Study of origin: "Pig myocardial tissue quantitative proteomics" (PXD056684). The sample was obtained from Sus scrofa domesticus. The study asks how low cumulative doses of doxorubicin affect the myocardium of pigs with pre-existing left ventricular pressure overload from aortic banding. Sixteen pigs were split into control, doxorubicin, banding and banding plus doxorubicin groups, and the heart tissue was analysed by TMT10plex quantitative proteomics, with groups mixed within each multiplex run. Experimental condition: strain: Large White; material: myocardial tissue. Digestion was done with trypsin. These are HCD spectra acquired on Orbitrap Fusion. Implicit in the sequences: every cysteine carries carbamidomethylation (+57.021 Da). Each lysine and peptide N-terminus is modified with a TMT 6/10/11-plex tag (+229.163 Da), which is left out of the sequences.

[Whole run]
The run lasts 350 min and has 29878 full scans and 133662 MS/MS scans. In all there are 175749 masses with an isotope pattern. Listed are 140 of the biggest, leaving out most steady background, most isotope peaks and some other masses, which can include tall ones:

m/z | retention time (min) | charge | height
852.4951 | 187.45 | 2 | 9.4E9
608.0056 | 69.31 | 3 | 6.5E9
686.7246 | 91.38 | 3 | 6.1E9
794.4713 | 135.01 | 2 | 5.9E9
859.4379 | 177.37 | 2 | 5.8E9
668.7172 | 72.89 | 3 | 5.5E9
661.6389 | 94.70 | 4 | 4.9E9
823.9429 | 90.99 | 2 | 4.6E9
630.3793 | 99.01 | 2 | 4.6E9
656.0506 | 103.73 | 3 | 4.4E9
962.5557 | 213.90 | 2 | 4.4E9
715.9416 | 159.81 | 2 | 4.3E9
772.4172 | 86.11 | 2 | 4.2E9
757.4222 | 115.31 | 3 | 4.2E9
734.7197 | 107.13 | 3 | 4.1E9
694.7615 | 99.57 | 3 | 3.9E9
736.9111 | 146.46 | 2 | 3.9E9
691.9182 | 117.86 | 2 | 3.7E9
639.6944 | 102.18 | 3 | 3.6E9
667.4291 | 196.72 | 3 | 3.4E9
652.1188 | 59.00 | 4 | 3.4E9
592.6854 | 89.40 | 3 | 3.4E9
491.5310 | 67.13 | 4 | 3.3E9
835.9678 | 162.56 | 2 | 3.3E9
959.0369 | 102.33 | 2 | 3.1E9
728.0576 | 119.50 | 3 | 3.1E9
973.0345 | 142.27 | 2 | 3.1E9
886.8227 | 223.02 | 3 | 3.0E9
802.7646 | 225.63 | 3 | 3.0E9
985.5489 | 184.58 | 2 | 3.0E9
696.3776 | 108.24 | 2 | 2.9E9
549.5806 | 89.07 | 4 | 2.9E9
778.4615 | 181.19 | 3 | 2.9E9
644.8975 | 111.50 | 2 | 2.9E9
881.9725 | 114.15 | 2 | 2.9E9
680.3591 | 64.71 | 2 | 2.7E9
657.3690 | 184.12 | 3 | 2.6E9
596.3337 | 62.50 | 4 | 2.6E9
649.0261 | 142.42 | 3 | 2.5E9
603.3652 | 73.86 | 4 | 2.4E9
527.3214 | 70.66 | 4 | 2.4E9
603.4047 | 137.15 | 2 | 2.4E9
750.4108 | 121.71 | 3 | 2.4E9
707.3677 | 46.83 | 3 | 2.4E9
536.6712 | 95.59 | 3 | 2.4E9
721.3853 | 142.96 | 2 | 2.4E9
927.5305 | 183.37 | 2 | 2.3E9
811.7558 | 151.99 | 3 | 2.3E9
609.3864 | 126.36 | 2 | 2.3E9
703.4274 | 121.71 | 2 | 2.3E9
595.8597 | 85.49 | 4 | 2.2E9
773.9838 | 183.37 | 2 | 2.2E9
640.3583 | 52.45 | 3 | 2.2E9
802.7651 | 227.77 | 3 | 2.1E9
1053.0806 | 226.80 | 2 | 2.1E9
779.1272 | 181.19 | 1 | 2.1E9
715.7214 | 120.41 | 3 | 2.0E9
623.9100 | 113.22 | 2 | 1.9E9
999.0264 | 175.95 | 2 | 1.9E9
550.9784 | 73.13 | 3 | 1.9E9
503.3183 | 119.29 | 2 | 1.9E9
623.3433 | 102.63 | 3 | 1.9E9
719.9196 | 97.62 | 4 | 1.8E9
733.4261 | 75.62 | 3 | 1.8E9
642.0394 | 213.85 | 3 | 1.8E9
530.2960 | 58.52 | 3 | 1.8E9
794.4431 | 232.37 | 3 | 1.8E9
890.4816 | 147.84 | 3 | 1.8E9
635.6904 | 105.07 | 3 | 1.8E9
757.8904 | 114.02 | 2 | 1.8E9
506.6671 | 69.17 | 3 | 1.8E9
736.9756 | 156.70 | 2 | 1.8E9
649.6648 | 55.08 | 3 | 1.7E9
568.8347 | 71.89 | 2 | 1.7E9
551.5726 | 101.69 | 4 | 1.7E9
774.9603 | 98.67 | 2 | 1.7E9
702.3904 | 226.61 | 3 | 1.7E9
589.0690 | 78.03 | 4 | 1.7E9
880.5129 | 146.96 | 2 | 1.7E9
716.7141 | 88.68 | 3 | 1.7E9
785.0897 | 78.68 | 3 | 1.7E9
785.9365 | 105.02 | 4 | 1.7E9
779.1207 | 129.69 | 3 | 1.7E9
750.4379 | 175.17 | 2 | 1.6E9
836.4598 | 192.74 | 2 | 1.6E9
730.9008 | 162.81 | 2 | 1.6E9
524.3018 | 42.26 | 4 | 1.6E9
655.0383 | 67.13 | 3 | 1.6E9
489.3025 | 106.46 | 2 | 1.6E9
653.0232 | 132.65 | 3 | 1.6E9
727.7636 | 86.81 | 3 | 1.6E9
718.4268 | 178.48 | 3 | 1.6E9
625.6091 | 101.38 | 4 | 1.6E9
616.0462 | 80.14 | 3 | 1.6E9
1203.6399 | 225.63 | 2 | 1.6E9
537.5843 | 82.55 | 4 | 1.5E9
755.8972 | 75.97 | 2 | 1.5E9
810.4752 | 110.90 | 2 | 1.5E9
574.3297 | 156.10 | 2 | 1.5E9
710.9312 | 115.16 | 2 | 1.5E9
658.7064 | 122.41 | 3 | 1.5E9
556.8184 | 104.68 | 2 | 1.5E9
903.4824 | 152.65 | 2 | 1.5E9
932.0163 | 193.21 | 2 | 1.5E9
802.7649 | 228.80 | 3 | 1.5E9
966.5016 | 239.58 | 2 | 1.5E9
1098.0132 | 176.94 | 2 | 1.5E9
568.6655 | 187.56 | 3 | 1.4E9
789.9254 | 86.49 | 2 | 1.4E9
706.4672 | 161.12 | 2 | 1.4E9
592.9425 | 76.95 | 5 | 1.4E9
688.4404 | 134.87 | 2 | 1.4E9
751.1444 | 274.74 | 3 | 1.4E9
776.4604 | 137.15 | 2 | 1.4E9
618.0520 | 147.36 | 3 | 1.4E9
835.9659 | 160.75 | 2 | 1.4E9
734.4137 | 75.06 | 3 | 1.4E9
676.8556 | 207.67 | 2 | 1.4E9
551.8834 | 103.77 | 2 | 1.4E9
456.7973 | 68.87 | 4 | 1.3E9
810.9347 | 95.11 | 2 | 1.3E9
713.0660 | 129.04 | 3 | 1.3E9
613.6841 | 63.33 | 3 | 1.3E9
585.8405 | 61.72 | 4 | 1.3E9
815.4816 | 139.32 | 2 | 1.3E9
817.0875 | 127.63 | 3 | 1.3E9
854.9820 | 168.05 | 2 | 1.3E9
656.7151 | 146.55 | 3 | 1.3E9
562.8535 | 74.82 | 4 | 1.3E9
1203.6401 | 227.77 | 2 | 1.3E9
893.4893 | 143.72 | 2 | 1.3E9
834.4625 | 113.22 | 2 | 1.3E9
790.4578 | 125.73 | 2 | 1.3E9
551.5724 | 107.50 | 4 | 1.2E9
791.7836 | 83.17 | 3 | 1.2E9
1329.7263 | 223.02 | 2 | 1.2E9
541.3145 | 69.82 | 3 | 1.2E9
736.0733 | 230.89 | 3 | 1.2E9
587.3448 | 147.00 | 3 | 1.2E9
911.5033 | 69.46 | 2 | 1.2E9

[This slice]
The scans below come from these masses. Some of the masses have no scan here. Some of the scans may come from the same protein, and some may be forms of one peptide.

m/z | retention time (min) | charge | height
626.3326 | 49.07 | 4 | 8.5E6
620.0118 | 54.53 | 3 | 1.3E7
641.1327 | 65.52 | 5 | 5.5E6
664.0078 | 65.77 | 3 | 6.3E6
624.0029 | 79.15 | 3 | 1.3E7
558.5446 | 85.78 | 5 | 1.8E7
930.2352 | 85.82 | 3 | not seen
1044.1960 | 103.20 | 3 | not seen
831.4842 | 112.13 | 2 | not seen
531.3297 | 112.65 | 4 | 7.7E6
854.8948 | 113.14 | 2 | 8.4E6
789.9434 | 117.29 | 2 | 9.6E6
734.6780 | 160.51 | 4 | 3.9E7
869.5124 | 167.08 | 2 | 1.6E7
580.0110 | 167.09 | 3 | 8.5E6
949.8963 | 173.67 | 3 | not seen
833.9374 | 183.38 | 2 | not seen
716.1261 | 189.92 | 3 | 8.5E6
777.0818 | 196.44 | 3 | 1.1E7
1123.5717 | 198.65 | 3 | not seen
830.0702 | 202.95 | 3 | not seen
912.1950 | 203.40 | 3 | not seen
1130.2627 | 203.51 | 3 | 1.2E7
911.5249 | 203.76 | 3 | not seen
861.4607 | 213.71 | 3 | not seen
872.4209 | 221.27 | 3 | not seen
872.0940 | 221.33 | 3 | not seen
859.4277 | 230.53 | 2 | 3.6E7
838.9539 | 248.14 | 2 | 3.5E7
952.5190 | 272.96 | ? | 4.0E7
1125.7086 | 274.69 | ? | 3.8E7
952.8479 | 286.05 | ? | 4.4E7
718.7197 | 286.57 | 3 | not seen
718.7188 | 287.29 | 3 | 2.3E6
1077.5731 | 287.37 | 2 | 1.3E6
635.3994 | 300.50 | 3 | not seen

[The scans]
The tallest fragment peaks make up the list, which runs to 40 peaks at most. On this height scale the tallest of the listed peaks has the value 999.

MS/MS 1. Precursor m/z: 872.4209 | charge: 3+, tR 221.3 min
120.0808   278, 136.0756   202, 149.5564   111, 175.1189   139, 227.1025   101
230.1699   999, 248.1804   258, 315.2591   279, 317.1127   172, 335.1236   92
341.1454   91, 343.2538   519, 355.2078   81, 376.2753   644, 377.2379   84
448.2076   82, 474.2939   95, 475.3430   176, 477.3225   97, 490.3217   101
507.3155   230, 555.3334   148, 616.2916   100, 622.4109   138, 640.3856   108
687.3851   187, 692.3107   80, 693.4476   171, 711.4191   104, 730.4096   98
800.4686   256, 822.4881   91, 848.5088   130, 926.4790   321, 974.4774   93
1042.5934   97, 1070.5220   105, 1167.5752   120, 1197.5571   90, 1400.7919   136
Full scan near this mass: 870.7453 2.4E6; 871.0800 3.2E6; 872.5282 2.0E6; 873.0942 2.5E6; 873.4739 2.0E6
Interpretation: FIFSSDITN[+0.9840]EPPEVFQDM[+15.9949]PR
Confidence: 35%
What each peak is: 120.08 is immonium F, 175.12 is y1, 230.17 is whole tag, 355.21 is y3-CH4SO, 377.24 is b1, 490.32 is b2, 616.29 is y10++, 926.48 is b6, 1070.52 is y9-CH4SO, 1167.58 is y10-CH4SO

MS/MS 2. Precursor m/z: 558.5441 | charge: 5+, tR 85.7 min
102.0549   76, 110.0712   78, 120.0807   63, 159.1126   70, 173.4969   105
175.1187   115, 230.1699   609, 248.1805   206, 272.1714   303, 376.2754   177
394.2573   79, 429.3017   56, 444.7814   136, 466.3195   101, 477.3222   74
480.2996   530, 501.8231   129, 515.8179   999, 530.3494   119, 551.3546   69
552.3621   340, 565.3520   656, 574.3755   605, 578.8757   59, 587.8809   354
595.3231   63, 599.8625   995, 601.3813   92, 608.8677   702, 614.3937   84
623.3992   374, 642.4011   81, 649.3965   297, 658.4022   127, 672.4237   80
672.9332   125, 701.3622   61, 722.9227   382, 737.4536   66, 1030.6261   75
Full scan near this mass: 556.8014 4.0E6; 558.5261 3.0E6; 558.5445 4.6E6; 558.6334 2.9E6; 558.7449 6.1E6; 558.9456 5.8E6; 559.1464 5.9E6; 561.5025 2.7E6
Interpretation: KAETAAVSVEVAATAKPTK
Confidence: 99%
What each peak is: 102.05 is immonium E, 230.17 is whole tag, 376.28 is y1, 394.26 is b3++, 429.30 is int(AK), 444.78 is b4++, 466.32 is y4++, 477.32 is y2, 480.30 is b5++, 515.82 is b6++, 530.35 is int(TAK), 552.36 is y6++, 565.35 is b7++, 574.38 is y3, 578.88 is y7-H2O++, 587.88 is y7++, 599.86 is b8-H2O++, 608.87 is b8++, 614.39 is y8-H2O++, 623.40 is y8++, 649.40 is b9-H2O++, 658.40 is b9++, 672.93 is y9++, 722.92 is b10++, 737.45 is y10++, 1030.63 is b6

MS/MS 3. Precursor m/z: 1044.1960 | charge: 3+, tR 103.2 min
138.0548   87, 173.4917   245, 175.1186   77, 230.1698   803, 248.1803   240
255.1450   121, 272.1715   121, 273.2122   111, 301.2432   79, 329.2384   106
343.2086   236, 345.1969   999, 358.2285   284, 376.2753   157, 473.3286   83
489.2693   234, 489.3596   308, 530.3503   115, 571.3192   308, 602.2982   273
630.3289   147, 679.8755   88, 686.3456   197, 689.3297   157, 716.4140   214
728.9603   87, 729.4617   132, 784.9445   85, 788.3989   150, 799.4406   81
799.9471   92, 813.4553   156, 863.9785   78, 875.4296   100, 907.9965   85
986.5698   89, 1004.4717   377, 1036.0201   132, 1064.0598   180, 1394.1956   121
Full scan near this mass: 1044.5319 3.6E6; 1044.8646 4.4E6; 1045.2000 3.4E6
Interpretation: NAADSVSEPSESTGPITVKDDVEAPR via the M+1 peak
Confidence: 90%
What each peak is: 175.12 is y1, 230.17 is whole tag, 255.15 is y2-NH3, 272.17 is y2, 343.21 is y3, 571.32 is y5, 679.88 is y10++, 686.35 is y6, 784.94 is y12++, 813.46 is y13++, 863.98 is y14++, 1064.06 is y18++, 1394.20 is b23++

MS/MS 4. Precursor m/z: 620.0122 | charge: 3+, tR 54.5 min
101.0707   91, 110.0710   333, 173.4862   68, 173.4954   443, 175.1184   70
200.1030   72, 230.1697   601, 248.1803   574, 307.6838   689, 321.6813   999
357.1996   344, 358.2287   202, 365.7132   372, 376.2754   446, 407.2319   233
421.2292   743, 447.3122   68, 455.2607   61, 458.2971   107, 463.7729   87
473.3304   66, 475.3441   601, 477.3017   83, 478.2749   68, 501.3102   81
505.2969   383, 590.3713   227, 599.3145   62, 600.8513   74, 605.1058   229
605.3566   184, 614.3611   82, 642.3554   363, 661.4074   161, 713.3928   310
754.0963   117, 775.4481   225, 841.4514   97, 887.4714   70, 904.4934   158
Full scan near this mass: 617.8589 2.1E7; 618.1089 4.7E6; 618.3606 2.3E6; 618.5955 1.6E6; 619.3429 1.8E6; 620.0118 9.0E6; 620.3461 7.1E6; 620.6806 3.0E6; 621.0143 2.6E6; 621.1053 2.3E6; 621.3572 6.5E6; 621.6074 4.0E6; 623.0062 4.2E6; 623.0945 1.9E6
Interpretation: QFHAQIENADVK
Confidence: 99%
What each peak is: 101.07 is immonium Q, 110.07 is immonium H, 200.10 is int(AQ), 230.17 is whole tag, 321.68 is b3++, 357.20 is b4++, 358.23 is b1, 376.28 is y1, 421.23 is b5++, 475.34 is y2, 477.30 is a2, 505.30 is b2, 590.37 is y3, 599.31 is b8++, 614.36 is a3, 642.36 is b3, 661.41 is y4, 713.39 is b4, 775.45 is y5, 841.45 is b5, 887.47 is y6-NH3, 904.49 is y6

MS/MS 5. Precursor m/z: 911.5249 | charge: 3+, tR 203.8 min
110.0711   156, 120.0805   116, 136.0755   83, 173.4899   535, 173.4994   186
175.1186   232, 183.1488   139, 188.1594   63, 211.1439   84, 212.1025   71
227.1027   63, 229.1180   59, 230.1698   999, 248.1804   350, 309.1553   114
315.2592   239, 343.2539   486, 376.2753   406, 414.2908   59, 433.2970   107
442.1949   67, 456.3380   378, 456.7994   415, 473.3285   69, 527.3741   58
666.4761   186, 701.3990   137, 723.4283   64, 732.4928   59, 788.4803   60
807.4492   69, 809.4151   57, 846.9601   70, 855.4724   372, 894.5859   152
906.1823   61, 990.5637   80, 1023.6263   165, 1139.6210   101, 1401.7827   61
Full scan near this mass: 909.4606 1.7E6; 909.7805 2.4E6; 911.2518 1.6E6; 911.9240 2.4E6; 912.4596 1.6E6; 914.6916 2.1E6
Interpretation: ILPILDEPPNPTNVEESLKR
Confidence: 90%
What each peak is: 175.12 is y1, 230.17 is whole tag, 309.16 is int(PPN), 315.26 is a1, 343.25 is b1, 456.34 is b2, 666.48 is b4, 701.40 is y10++, 732.49 is y4, 846.96 is y13-NH3++, 855.47 is y13++, 894.59 is b6, 1023.63 is b7, 1401.78 is y10

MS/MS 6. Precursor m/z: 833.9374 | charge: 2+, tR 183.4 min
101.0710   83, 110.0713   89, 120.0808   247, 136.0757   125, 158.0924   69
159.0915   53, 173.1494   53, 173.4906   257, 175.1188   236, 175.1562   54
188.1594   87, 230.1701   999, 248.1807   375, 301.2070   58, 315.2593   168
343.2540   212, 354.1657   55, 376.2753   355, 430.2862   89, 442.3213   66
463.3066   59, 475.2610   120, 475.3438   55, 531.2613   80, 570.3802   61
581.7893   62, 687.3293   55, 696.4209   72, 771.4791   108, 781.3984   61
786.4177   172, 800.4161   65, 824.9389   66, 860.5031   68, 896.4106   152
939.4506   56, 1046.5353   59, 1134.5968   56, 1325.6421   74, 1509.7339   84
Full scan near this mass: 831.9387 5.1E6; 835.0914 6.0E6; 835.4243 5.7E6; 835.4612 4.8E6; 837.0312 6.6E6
Interpretation: LSLLDMSSEISSR
Confidence: 50%
What each peak is: 158.09 is y1-NH3, 175.12 is y1, 230.17 is whole tag, 315.26 is a1, 343.25 is b1, 430.29 is b2, 771.48 is b5, 824.94 is p-H2O++, 896.41 is y8

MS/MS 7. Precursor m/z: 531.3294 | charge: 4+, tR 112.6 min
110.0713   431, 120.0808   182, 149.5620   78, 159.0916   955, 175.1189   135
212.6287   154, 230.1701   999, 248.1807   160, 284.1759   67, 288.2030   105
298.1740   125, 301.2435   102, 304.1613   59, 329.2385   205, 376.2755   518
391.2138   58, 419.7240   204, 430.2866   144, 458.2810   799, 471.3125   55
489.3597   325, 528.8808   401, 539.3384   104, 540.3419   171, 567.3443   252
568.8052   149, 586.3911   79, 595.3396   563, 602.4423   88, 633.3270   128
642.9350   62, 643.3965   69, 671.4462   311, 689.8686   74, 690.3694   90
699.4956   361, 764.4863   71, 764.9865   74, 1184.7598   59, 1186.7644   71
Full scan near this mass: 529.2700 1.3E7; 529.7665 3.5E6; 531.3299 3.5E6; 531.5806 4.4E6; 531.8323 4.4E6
Interpretation: VEHWGLDKPLLK
Confidence: 99%
What each peak is: 110.07 is immonium H, 159.09 is immonium W, 230.17 is whole tag, 298.17 is b3++, 301.24 is a1, 329.24 is b1, 376.28 is y1, 391.21 is b4++, 419.72 is b5++, 430.29 is a2, 458.28 is b2, 489.36 is y2, 528.88 is y5++, 567.34 is a3, 586.39 is y6++, 595.34 is b3, 602.44 is y3, 642.94 is y7++, 643.40 is int(GLDK), 671.45 is y8++, 699.50 is y4, 764.49 is y9++, 764.99 is y9++ isotope

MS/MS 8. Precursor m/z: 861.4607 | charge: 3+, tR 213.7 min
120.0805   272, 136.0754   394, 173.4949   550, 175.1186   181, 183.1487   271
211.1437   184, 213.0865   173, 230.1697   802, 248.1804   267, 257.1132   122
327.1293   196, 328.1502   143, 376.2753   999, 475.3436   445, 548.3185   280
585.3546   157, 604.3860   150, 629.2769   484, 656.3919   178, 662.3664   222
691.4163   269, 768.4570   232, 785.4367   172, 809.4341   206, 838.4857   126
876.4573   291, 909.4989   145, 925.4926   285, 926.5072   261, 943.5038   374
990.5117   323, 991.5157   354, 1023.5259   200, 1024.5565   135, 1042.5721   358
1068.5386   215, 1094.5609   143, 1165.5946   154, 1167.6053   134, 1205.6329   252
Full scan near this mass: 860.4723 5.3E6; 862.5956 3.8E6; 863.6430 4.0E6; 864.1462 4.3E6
Interpretation: LNQAEGTVYPLVDDFSEVK
Confidence: 99%
What each peak is: 120.08 is immonium F, 136.08 is immonium Y, 183.15 is int(PL-CO), 211.14 is int(PL), 230.17 is whole tag, 376.28 is y1, 475.34 is y2, 585.35 is b3, 604.39 is y3, 656.39 is b4, 691.42 is y4, 785.44 is b5, 838.49 is y5, 925.49 is b7-H2O, 943.50 is b7, 990.51 is y16-H2O++, 1024.56 is b8-H2O, 1042.57 is b8, 1068.54 is y7, 1167.61 is y8, 1205.63 is b9

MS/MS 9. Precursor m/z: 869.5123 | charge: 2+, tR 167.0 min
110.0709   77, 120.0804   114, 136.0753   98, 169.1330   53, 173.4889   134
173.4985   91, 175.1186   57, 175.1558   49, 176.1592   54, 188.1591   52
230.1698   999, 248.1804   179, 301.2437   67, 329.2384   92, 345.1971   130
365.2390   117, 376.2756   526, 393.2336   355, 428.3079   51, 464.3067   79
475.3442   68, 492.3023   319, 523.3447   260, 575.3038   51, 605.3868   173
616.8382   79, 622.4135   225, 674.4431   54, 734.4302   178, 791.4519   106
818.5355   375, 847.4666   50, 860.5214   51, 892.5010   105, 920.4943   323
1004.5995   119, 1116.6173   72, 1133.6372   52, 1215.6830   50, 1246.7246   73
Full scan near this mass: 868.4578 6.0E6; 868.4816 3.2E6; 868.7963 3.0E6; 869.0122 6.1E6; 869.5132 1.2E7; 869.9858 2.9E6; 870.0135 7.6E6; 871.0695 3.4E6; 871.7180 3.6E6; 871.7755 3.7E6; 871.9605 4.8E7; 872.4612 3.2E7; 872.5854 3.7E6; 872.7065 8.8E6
Interpretation: YVLEGEPVVFK
Confidence: 99%
What each peak is: 120.08 is immonium F, 136.08 is immonium Y, 230.17 is whole tag, 365.24 is a1, 376.28 is y1, 393.23 is b1, 464.31 is a2, 492.30 is b2, 523.34 is y2, 605.39 is b3, 622.41 is y3, 734.43 is b4, 791.45 is b5, 818.54 is y5, 892.50 is a6, 920.49 is b6, 1004.60 is y7, 1116.62 is b8, 1133.64 is y8, 1215.68 is b9, 1246.72 is y9

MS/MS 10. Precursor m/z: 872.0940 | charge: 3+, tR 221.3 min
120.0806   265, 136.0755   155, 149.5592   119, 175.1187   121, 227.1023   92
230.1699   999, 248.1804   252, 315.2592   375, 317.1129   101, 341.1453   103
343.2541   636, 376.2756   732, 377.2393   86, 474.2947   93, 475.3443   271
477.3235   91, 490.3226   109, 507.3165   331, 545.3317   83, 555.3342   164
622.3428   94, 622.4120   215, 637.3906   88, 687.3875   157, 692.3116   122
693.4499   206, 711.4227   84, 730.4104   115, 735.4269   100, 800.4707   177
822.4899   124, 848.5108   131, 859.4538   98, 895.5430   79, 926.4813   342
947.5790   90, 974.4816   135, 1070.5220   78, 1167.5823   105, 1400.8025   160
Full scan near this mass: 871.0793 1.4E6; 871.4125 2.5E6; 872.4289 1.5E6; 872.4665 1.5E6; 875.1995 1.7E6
Interpretation: FIFSSDITNEPPEVFQDM[+15.9949]PR
Confidence: 90%
What each peak is: 120.08 is immonium F, 175.12 is y1, 230.17 is whole tag, 377.24 is b1, 490.32 is b2, 637.39 is b3, 926.48 is b6, 1070.52 is y9-CH4SO, 1167.58 is y10-CH4SO
Further peaks fit a co-eluting peptide: IPDQLVILDMK/2 at m/z 872.03, with 376.28 is y1, 507.32 is y2, 555.33 is b3, 622.34 is y3, 735.43 is y4, 848.51 is y5, 895.54 is b6, 947.58 is y6, 1400.80 is y10

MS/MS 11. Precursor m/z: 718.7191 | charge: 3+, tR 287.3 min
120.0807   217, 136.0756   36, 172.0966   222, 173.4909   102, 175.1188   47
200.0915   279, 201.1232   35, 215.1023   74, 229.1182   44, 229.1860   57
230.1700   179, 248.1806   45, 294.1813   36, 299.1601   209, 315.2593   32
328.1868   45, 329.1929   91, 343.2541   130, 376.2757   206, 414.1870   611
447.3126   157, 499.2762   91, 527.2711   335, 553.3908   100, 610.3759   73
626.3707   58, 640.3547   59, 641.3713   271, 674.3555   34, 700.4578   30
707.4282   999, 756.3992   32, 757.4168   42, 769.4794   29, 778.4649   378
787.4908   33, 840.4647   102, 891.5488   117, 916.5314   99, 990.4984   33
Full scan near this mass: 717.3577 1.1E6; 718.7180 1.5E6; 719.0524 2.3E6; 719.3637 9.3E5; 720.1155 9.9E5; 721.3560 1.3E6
Interpretation: LPLFSEFTSFDPQGALR
Confidence: 99%
What each peak is: 120.08 is immonium F, 175.12 is y1, 230.17 is whole tag, 315.26 is a1, 343.25 is b1, 553.39 is b3, 641.37 is y6, 700.46 is b4, 756.40 is y7, 769.48 is b5-H2O, 787.49 is b5, 916.53 is b6, 990.50 is y9

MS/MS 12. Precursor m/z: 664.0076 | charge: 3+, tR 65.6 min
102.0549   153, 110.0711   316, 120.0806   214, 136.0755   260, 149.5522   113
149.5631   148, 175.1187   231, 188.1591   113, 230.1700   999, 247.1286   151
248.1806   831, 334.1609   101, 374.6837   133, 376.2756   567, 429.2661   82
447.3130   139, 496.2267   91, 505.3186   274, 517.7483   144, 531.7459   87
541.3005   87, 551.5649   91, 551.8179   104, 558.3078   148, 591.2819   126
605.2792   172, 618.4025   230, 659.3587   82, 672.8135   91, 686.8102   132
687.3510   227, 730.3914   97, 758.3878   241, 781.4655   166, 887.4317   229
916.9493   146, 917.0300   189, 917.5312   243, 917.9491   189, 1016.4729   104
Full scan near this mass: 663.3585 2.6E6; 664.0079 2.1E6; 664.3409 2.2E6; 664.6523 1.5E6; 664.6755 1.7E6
Interpretation: SCRDENAFYLEK
Confidence: 99%
What each peak is: 102.05 is immonium E, 120.08 is immonium F, 136.08 is immonium Y, 230.17 is whole tag, 374.68 is b4++, 376.28 is y1, 496.23 is b6++, 505.32 is y2, 531.75 is b7++, 605.28 is b8++, 618.40 is y3, 686.81 is b9++, 781.47 is y4

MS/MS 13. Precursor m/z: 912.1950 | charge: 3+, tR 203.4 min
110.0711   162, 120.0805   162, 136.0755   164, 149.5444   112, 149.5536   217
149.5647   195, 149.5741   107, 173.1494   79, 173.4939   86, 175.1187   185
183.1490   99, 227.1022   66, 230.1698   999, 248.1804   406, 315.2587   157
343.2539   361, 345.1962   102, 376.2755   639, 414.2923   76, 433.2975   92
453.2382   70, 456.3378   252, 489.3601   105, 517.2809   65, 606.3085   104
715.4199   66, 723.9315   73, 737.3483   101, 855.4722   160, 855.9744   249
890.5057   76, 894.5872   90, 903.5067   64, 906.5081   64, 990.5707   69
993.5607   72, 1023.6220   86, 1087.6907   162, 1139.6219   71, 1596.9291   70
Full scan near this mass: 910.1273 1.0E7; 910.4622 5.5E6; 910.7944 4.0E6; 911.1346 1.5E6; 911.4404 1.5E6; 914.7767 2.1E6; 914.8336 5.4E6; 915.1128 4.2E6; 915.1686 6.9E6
Interpretation: ILPILDEPPNPTNVEESLKR via the M+2 peak
Confidence: 85%
What each peak is: 175.12 is y1, 230.17 is whole tag, 315.26 is a1, 343.25 is b1, 456.34 is b2, 855.47 is y13++, 855.97 is y13++ isotope, 894.59 is b6, 990.57 is y6, 1023.62 is b7

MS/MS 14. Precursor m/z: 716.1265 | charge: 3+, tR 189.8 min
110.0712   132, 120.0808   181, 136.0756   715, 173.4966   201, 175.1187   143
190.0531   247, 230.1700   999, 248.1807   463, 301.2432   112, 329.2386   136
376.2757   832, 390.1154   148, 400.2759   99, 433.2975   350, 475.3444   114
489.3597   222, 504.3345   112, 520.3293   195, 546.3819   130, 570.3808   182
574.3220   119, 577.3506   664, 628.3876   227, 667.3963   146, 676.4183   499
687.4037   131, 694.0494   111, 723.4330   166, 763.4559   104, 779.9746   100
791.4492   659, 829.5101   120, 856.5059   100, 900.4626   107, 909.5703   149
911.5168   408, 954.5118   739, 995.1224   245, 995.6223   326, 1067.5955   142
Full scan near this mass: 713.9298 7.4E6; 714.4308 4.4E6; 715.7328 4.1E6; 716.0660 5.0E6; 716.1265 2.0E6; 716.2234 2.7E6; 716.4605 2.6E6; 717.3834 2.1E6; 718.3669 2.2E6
Interpretation: VTLSSLKEELVLK
Confidence: 90%
What each peak is: 230.17 is whole tag, 301.24 is a1, 329.24 is b1, 376.28 is y1, 489.36 is y2, 723.43 is b9++, 779.97 is b10++, 829.51 is b11++, 909.57 is y12++
Further peaks fit a co-eluting peptide: ELVGYYIESSVVGSGK/3 at m/z 715.73, with 433.30 is y2, 520.33 is y3, 577.35 is y4, 628.39 is b4, 676.42 is y5, 791.45 is b5, 954.51 is b6, 1067.60 is b7

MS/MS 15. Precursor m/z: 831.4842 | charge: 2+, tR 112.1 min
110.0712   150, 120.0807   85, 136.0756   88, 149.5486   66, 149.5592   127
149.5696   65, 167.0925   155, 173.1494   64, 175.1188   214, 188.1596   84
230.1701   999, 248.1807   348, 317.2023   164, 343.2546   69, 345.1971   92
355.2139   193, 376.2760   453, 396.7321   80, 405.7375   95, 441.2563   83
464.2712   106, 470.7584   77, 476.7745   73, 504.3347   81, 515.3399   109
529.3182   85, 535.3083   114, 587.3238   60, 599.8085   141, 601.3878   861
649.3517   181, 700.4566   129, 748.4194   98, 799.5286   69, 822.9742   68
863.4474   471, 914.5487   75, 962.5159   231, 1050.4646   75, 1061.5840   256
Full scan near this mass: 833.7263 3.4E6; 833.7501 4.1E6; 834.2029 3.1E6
Interpretation: SFANVDVVPQK
Confidence: 99%
What each peak is: 120.08 is immonium F, 230.17 is whole tag, 317.20 is b1, 376.28 is y1, 464.27 is b2, 504.33 is y2, 535.31 is b3, 601.39 is y3, 649.35 is b4, 700.46 is y4, 748.42 is b5, 799.53 is y5, 822.97 is p-NH3++, 863.45 is b6, 914.55 is y6, 962.52 is b7, 1061.58 is b8

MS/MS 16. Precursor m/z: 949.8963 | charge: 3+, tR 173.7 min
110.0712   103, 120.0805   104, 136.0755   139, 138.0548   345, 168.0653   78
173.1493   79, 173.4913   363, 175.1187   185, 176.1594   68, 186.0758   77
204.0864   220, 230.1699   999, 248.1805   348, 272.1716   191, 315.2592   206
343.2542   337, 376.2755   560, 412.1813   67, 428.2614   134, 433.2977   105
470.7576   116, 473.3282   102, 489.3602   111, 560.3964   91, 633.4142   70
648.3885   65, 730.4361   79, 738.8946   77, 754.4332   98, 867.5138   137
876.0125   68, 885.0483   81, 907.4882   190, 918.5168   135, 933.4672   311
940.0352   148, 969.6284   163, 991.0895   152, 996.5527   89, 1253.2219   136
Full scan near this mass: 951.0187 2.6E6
Interpretation: LPEGQLPDAELKEPAAGIALK
Confidence: 90%
What each peak is: 230.17 is whole tag, 315.26 is a1, 343.25 is b1, 376.28 is y1, 412.18 is int(PEGQ), 489.36 is y2, 560.40 is y3, 754.43 is b5, 867.51 is b6, 885.05 is y13++, 940.04 is b13++, 969.63 is y8, 991.09 is y15++, 1253.22 is y20++

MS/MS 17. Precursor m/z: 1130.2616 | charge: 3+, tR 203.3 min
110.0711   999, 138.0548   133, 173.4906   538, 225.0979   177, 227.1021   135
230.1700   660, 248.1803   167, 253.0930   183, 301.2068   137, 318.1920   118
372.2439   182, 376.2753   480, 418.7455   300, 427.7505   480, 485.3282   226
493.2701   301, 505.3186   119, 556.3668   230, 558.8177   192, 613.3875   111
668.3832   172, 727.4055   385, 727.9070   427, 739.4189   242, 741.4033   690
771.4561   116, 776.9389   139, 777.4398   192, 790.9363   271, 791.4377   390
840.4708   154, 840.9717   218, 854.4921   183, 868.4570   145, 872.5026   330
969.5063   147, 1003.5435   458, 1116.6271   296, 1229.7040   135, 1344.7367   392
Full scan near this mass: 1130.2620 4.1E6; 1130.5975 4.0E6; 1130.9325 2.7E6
Interpretation: AALAGGTTMIIDHVVPEPESSLTEAYEK via the M+1 peak
Confidence: 90%
What each peak is: 110.07 is immonium H, 225.10 is int(DH-CO), 227.10 is int(PE), 230.17 is whole tag, 253.09 is int(DH), 301.21 is b1, 372.24 is b2, 376.28 is y1, 485.33 is b3, 505.32 is y2, 556.37 is b4, 613.39 is b5, 668.38 is y3, 739.42 is y4, 741.40 is b13++, 771.46 is b7, 790.94 is b14++, 791.44 is b14++ isotope, 840.47 is b15++, 840.97 is b15++ isotope, 854.49 is b8-H2O, 868.46 is y5, 872.50 is b8, 969.51 is y6, 1003.54 is b9, 1116.63 is b10, 1229.70 is b11, 1344.74 is b12

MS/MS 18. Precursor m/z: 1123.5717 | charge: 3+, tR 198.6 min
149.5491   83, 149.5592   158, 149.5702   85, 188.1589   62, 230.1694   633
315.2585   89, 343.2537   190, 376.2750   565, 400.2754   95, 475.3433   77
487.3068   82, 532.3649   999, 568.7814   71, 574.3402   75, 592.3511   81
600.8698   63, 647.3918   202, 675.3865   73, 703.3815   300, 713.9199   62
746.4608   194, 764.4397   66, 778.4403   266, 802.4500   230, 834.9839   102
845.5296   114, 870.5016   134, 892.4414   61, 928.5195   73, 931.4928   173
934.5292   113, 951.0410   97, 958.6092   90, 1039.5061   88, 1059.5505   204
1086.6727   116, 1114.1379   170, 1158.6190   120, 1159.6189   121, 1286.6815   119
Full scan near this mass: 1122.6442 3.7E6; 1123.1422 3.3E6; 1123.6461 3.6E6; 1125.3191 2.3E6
Interpretation: SSLSQCFPLLITDEQQNTNEQISEK via the M+1 peak
Confidence: 50%
What each peak is: 230.17 is whole tag, 376.28 is y1, 487.31 is y2-H2O, 574.34 is y3-H2O, 592.35 is y3, 892.44 is b6, 1039.51 is b7, 1059.55 is y7-NH3, 1159.62 is y8-H2O

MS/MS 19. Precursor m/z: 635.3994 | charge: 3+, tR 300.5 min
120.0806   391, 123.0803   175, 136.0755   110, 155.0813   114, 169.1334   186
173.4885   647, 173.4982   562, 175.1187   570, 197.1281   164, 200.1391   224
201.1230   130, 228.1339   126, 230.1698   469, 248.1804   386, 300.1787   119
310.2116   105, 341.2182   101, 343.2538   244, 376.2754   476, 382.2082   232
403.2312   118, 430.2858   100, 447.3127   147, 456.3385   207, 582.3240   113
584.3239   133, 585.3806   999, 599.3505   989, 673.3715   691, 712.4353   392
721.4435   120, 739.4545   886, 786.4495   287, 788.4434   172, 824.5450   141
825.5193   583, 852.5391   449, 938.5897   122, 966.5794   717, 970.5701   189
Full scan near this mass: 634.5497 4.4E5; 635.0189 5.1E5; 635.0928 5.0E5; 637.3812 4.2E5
Interpretation: ILEPGLNILIPVLDR
Confidence: 99%
What each peak is: 155.08 is int(PG), 169.13 is int(PV-CO), 175.12 is y1, 197.13 is int(PV), 200.14 is int(LN-CO), 228.13 is int(LN), 230.17 is whole tag, 300.18 is y5++, 310.21 is int(IPV), 341.22 is int(LNI), 343.25 is b1, 382.21 is int(PGLN), 403.23 is y3, 456.34 is b2, 582.32 is y5-NH3, 585.38 is b3, 599.35 is y5, 712.44 is y6, 721.44 is b5-H2O, 739.45 is b5, 824.55 is a6, 825.52 is y7, 852.54 is b6, 938.59 is a7, 966.58 is b7

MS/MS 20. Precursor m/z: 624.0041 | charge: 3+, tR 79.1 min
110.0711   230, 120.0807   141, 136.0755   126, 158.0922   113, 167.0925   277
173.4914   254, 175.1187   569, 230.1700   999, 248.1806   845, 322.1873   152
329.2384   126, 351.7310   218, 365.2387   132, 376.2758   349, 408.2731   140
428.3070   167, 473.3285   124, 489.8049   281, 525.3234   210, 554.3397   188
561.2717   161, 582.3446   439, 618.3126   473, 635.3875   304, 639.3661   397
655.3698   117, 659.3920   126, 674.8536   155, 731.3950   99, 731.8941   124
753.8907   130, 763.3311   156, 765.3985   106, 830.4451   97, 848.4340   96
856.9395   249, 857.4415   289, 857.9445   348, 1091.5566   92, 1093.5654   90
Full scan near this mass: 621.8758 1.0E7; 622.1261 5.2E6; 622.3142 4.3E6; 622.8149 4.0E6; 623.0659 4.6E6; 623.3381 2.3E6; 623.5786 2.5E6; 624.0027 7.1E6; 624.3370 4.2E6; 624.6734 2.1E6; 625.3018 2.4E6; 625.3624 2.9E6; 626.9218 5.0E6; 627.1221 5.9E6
Interpretation: SEDSDKDILFSR
Confidence: 99%
What each peak is: 120.08 is immonium F, 158.09 is y1-NH3, 175.12 is y1, 230.17 is whole tag, 554.34 is y7++, 561.27 is b3, 618.31 is b7++, 635.39 is y5, 655.37 is y9++, 674.85 is b8++, 731.40 is b9++, 731.89 is b9++ isotope, 763.33 is b5

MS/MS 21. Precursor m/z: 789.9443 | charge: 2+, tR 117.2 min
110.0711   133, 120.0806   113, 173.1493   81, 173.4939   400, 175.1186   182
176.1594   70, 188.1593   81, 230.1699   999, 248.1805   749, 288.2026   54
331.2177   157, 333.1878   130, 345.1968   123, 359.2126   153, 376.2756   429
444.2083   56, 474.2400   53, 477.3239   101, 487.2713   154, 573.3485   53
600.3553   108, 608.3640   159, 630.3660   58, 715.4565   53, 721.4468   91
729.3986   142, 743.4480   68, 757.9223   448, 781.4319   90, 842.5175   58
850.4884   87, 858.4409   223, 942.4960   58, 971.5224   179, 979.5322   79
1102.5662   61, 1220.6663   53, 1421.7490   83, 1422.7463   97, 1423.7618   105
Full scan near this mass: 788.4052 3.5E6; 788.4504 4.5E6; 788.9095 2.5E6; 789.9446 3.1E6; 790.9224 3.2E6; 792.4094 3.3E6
Interpretation: EQLEEIMTK
Confidence: 99%
What each peak is: 230.17 is whole tag, 331.22 is a1, 359.21 is b1, 376.28 is y1, 477.32 is y2, 487.27 is b2, 600.36 is b3, 608.36 is y3, 721.45 is y4, 729.40 is b4, 781.43 is p-NH3++, 850.49 is y5, 858.44 is b5, 971.52 is b6, 979.53 is y6, 1102.57 is b7, 1220.67 is y8
Further peaks fit a co-eluting peptide: TIEGIVM[+15.9949]AADSAR/2 at m/z 789.92, with 175.12 is y1, 333.19 is y3, 573.35 is b3, 630.37 is b4, 743.45 is b5, 842.52 is b6

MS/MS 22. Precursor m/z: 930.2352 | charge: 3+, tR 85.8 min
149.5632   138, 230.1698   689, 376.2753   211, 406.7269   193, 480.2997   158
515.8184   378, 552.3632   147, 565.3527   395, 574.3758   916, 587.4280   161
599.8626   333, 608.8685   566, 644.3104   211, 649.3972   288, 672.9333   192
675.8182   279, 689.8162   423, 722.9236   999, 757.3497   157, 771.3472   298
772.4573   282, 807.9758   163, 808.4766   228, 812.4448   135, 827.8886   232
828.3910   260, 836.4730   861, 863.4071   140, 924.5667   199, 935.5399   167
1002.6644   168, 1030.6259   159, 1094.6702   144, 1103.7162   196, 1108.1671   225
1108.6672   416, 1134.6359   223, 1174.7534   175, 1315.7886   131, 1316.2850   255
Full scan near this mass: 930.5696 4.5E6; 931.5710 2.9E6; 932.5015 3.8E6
Same neutral mass as scan 2, in a different charge state and at about the same time. Recurring here: that scan's b6++, b7++, b8++, b10++, y1, y3, y6++ and y9++.
Interpretation: KAETAAVSVEVAATAKPTK
Confidence: 99%
What each peak is: 230.17 is whole tag, 376.28 is y1, 480.30 is b5++, 515.82 is b6++, 552.36 is y6++, 565.35 is b7++, 574.38 is y3, 587.43 is b1, 599.86 is b8-H2O++, 608.87 is b8++, 649.40 is b9-H2O++, 672.93 is y9++, 722.92 is b10++, 772.46 is b11++, 807.98 is b12++, 808.48 is b12++ isotope, 924.57 is p-NH3+++, 1002.66 is y5, 1030.63 is b6, 1103.72 is y6, 1108.17 is b16++, 1108.67 is b16++ isotope, 1174.75 is y7, 1315.79 is b9

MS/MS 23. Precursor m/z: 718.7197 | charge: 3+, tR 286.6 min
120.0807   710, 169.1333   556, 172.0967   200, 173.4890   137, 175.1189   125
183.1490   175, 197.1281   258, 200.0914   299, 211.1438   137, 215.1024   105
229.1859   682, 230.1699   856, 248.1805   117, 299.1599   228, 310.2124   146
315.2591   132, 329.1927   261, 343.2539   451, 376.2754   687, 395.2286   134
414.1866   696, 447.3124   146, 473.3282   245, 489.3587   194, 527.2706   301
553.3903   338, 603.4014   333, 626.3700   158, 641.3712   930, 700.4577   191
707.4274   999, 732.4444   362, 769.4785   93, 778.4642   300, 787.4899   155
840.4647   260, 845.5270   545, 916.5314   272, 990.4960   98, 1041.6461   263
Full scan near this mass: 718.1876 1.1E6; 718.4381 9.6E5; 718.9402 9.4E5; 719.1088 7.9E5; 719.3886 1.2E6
Same precursor as scan 11. Recurring here: that scan's b1, b3, b4, b5, b6, y1, y6 and y9.
Interpretation: LPLFSEFTSFDPQGALR
Confidence: 99%
What each peak is: 120.08 is immonium F, 175.12 is y1, 230.17 is whole tag, 315.26 is a1, 343.25 is b1, 553.39 is b3, 641.37 is y6, 700.46 is b4, 769.48 is b5-H2O, 787.49 is b5, 916.53 is b6, 990.50 is y9

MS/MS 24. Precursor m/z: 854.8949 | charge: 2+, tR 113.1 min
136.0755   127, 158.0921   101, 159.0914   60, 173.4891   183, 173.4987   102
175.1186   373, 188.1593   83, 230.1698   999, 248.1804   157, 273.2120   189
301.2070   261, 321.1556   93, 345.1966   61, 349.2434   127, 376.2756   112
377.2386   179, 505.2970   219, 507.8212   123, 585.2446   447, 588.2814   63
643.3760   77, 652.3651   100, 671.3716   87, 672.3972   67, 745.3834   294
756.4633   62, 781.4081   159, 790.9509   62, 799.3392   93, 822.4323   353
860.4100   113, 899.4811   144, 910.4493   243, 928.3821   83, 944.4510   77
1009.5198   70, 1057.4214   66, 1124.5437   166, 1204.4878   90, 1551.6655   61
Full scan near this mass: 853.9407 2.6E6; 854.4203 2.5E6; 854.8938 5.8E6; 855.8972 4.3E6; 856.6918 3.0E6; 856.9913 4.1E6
Interpretation: FQFEEVDCSYR
Confidence: 99%
What each peak is: 136.08 is immonium Y, 158.09 is y1-NH3, 175.12 is y1, 230.17 is whole tag, 321.16 is y2-NH3, 349.24 is a1, 377.24 is b1, 505.30 is b2, 585.24 is y4, 652.37 is b3, 781.41 is b4, 799.34 is y6, 910.45 is b5, 928.38 is y7, 1009.52 is b6, 1057.42 is y8, 1124.54 is b7, 1204.49 is y9

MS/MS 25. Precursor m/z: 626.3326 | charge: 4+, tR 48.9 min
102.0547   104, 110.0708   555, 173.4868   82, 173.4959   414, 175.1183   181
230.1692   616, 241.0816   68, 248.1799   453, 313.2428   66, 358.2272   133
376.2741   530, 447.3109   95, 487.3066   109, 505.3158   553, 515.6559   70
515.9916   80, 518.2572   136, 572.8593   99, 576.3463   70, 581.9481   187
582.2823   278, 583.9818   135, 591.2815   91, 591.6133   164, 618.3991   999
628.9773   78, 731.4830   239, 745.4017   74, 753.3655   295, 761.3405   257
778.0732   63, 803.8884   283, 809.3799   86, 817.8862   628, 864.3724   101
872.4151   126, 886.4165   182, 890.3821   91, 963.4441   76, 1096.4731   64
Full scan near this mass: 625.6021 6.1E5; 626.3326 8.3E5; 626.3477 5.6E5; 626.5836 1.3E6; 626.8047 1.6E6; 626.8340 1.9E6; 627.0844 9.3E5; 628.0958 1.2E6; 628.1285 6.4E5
Interpretation: QCQDEEEKEHIIEK
Confidence: 99%
What each peak is: 102.05 is immonium E, 110.07 is immonium H, 230.17 is whole tag, 358.23 is b1, 376.27 is y1, 487.31 is y2-H2O, 505.32 is y2, 518.26 is b2, 591.28 is b10+++, 591.61 is b10+++ isotope, 618.40 is y3, 628.98 is b11+++, 731.48 is y4, 753.37 is b8++, 761.34 is b4, 809.38 is b9-NH3++, 817.89 is b9++, 886.42 is b10++, 890.38 is b5

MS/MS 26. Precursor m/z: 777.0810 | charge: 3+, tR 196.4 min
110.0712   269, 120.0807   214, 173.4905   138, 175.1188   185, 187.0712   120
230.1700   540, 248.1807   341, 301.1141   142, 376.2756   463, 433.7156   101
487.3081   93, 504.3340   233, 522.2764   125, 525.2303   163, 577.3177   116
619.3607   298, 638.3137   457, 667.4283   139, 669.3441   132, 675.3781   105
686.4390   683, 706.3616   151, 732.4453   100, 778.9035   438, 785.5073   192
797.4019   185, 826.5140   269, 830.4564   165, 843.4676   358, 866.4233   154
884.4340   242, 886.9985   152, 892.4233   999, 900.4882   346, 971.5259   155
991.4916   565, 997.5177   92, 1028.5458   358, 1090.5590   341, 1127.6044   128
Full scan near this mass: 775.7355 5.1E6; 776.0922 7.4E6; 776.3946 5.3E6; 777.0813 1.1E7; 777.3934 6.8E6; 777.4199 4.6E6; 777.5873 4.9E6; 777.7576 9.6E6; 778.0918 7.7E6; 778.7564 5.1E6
Interpretation: EYFQSLETIEQIDQK
Confidence: 99%
What each peak is: 120.08 is immonium F, 230.17 is whole tag, 376.28 is y1, 487.31 is y2-NH3, 504.33 is y2, 522.28 is b2, 619.36 is y3, 669.34 is b3, 732.45 is y4, 797.40 is b4, 866.42 is b5-H2O, 884.43 is b5, 997.52 is b6

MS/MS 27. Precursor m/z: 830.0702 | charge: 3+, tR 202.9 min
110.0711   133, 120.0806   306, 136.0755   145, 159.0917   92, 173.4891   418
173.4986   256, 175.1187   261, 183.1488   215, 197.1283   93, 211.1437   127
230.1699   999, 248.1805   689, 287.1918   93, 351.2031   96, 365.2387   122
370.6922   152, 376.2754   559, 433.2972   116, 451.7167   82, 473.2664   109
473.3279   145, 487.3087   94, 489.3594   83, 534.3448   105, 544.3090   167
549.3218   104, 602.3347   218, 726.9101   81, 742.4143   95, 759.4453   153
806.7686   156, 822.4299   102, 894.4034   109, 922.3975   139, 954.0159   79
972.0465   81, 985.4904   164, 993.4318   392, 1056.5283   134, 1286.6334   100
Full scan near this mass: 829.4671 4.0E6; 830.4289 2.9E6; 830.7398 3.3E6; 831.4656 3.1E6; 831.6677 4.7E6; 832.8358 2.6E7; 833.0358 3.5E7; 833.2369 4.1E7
Interpretation: GISDCCAPLGTAAYFQCLVR
Confidence: 90%
What each peak is: 120.08 is immonium F, 136.08 is immonium Y, 175.12 is y1, 230.17 is whole tag, 287.19 is b1, 487.31 is b3, 602.33 is b4, 822.43 is y6, 894.40 is a6, 922.40 is b6, 985.49 is y7, 993.43 is b7, 1056.53 is y8

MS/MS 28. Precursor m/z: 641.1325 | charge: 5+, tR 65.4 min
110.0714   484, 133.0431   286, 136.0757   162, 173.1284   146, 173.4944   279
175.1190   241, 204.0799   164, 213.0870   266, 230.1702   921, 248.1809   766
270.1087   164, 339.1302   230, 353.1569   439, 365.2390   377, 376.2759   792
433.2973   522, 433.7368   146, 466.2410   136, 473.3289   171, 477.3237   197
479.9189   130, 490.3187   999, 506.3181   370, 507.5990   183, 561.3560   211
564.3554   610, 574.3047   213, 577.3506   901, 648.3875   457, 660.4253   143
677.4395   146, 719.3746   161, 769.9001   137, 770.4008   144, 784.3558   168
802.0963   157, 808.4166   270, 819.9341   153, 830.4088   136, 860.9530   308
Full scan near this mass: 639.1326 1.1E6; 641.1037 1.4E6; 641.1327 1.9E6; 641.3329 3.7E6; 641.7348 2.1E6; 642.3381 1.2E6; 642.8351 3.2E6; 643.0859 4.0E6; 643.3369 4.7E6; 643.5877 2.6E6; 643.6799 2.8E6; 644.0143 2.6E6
Interpretation: TNHIGHTGYLNTVTVSPDGSLCASGGK
Confidence: 90%
What each peak is: 110.07 is immonium H, 133.04 is immonium C(cam), 136.08 is immonium Y, 213.09 is int(PD), 230.17 is whole tag, 270.11 is int(PDG), 353.16 is int(GHTG), 376.28 is y1, 433.30 is y2, 479.92 is b11+++, 490.32 is y3, 577.35 is y4, 648.39 is y5, 719.37 is b11++, 769.90 is b12++, 770.40 is b12++ isotope, 808.42 is y6, 860.95 is b14-H2O++

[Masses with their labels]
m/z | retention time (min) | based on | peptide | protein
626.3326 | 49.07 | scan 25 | QCQDEEEKEHIIEK | Ig-like domain-containing protein (A0A8D1TAI4)
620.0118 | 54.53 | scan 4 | QFHAQIENADVK | Ig-like domain-containing protein (A0A8D1TAI4)
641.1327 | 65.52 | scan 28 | TNHIGHTGYLNTVTVSPDGSLCASGGK | RACK1
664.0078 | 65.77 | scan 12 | SCRDENAFYLEK | Ig-like domain-containing protein (A0A8D1TAI4)
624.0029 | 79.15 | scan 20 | SEDSDKDILFSR | Ig-like domain-containing protein (A0A8D1TAI4)
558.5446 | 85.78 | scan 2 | KAETAAVSVEVAATAKPTK | Ig-like domain-containing protein (A0A8D1TAI4)
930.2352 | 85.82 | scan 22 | KAETAAVSVEVAATAKPTK | Ig-like domain-containing protein (A0A8D1TAI4)
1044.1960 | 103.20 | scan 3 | NAADSVSEPSESTGPITVKDDVEAPR via the M+1 peak | Titin (A0A8D1CN76)
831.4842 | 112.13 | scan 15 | SFANVDVVPQK | Ig-like domain-containing protein (A0A8D1TAI4)
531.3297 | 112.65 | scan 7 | VEHWGLDKPLLK | SLA class II histocompatibility antigen, DQ haplotype C alpha chain (P15980)
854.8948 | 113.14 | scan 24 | FQFEEVDCSYR | Ig-like domain-containing protein (A0A8D1TAI4)
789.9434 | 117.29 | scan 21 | EQLEEIMTK | Ig-like domain-containing protein (A0A8D1TAI4)
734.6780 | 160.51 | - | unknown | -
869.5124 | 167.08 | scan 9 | YVLEGEPVVFK | Ig-like domain-containing protein (A0A8D1TAI4)
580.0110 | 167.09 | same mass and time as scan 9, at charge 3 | YVLEGEPVVFK | Ig-like domain-containing protein (A0A8D1TAI4)
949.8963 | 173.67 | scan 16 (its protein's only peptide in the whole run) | LPEGQLPDAELKEPAAGIALK | PDZ domain-containing protein (A0A8D0N783) (rests on one peptide)
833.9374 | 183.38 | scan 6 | LSLLDMSSEISSR (uncertain) | Ig-like domain-containing protein (A0A8D1TAI4), if the peptide is right
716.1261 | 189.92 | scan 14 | VTLSSLKEELVLK | Ig-like domain-containing protein (A0A8D1TAI4)
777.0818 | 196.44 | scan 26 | EYFQSLETIEQIDQK | Ig-like domain-containing protein (A0A8D1TAI4)
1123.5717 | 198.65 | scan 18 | SSLSQCFPLLITDEQQNTNEQISEK via the M+1 peak (uncertain) | Ig-like domain-containing protein (A0A8D1TAI4), if the peptide is right
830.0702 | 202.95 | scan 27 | GISDCCAPLGTAAYFQCLVR | Ig-like domain-containing protein (A0A8D1TAI4)
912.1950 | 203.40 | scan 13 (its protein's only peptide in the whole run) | ILPILDEPPNPTNVEESLKR via the M+2 peak | TMOD3 (rests on one peptide)
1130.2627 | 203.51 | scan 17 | AALAGGTTMIIDHVVPEPESSLTEAYEK via the M+1 peak | Dihydropyrimidinase-related protein 3 (A0A480J4N5)
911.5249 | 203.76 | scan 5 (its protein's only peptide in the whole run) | ILPILDEPPNPTNVEESLKR | TMOD3 (rests on one peptide)
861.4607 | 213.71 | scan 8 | LNQAEGTVYPLVDDFSEVK | Ig-like domain-containing protein (A0A8D1TAI4)
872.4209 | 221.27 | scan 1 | FIFSSDITN[+0.9840]EPPEVFQDM[+15.9949]PR (only a guess) | Ig-like domain-containing protein (A0A8D1TAI4), if the peptide is right
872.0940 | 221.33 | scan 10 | FIFSSDITNEPPEVFQDM[+15.9949]PR | Ig-like domain-containing protein (A0A8D1TAI4)
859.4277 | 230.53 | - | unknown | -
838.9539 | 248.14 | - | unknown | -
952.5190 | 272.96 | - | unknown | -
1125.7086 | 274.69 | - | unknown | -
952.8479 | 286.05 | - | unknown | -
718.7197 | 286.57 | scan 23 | LPLFSEFTSFDPQGALR | SLA class II histocompatibility antigen, DQ haplotype C alpha chain (P15980)
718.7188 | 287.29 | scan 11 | LPLFSEFTSFDPQGALR | SLA class II histocompatibility antigen, DQ haplotype C alpha chain (P15980)
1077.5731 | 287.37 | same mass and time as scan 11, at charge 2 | LPLFSEFTSFDPQGALR | SLA class II histocompatibility antigen, DQ haplotype C alpha chain (P15980)
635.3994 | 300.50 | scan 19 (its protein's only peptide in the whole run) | ILEPGLNILIPVLDR | STOML2 (rests on one peptide)

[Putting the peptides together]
- Scans 2, 4, 8, 9, 10, 12, 14, 15, 20, 21, 22, 24, 25, 26 and 27: 14 peptides of Ig-like domain-containing protein (A0A8D1TAI4). These scans cover residues 548-566, 3495-3505, 3715-3726, 3820-3828, 4130-4149, 4188-4198, 4288-4302, 4337-4350, 4353-4371, 4560-4571, 4674-4685, 5244-5254, 5463-5475 and 5497-5516 of its 5582 residues. Scans 1, 6 and 18 may belong here too.
- Scans 7, 11 and 23: 2 peptides of SLA class II histocompatibility antigen, DQ haplotype C alpha chain (P15980). These scans cover residues 71-87 and 190-201 of its 254 residues.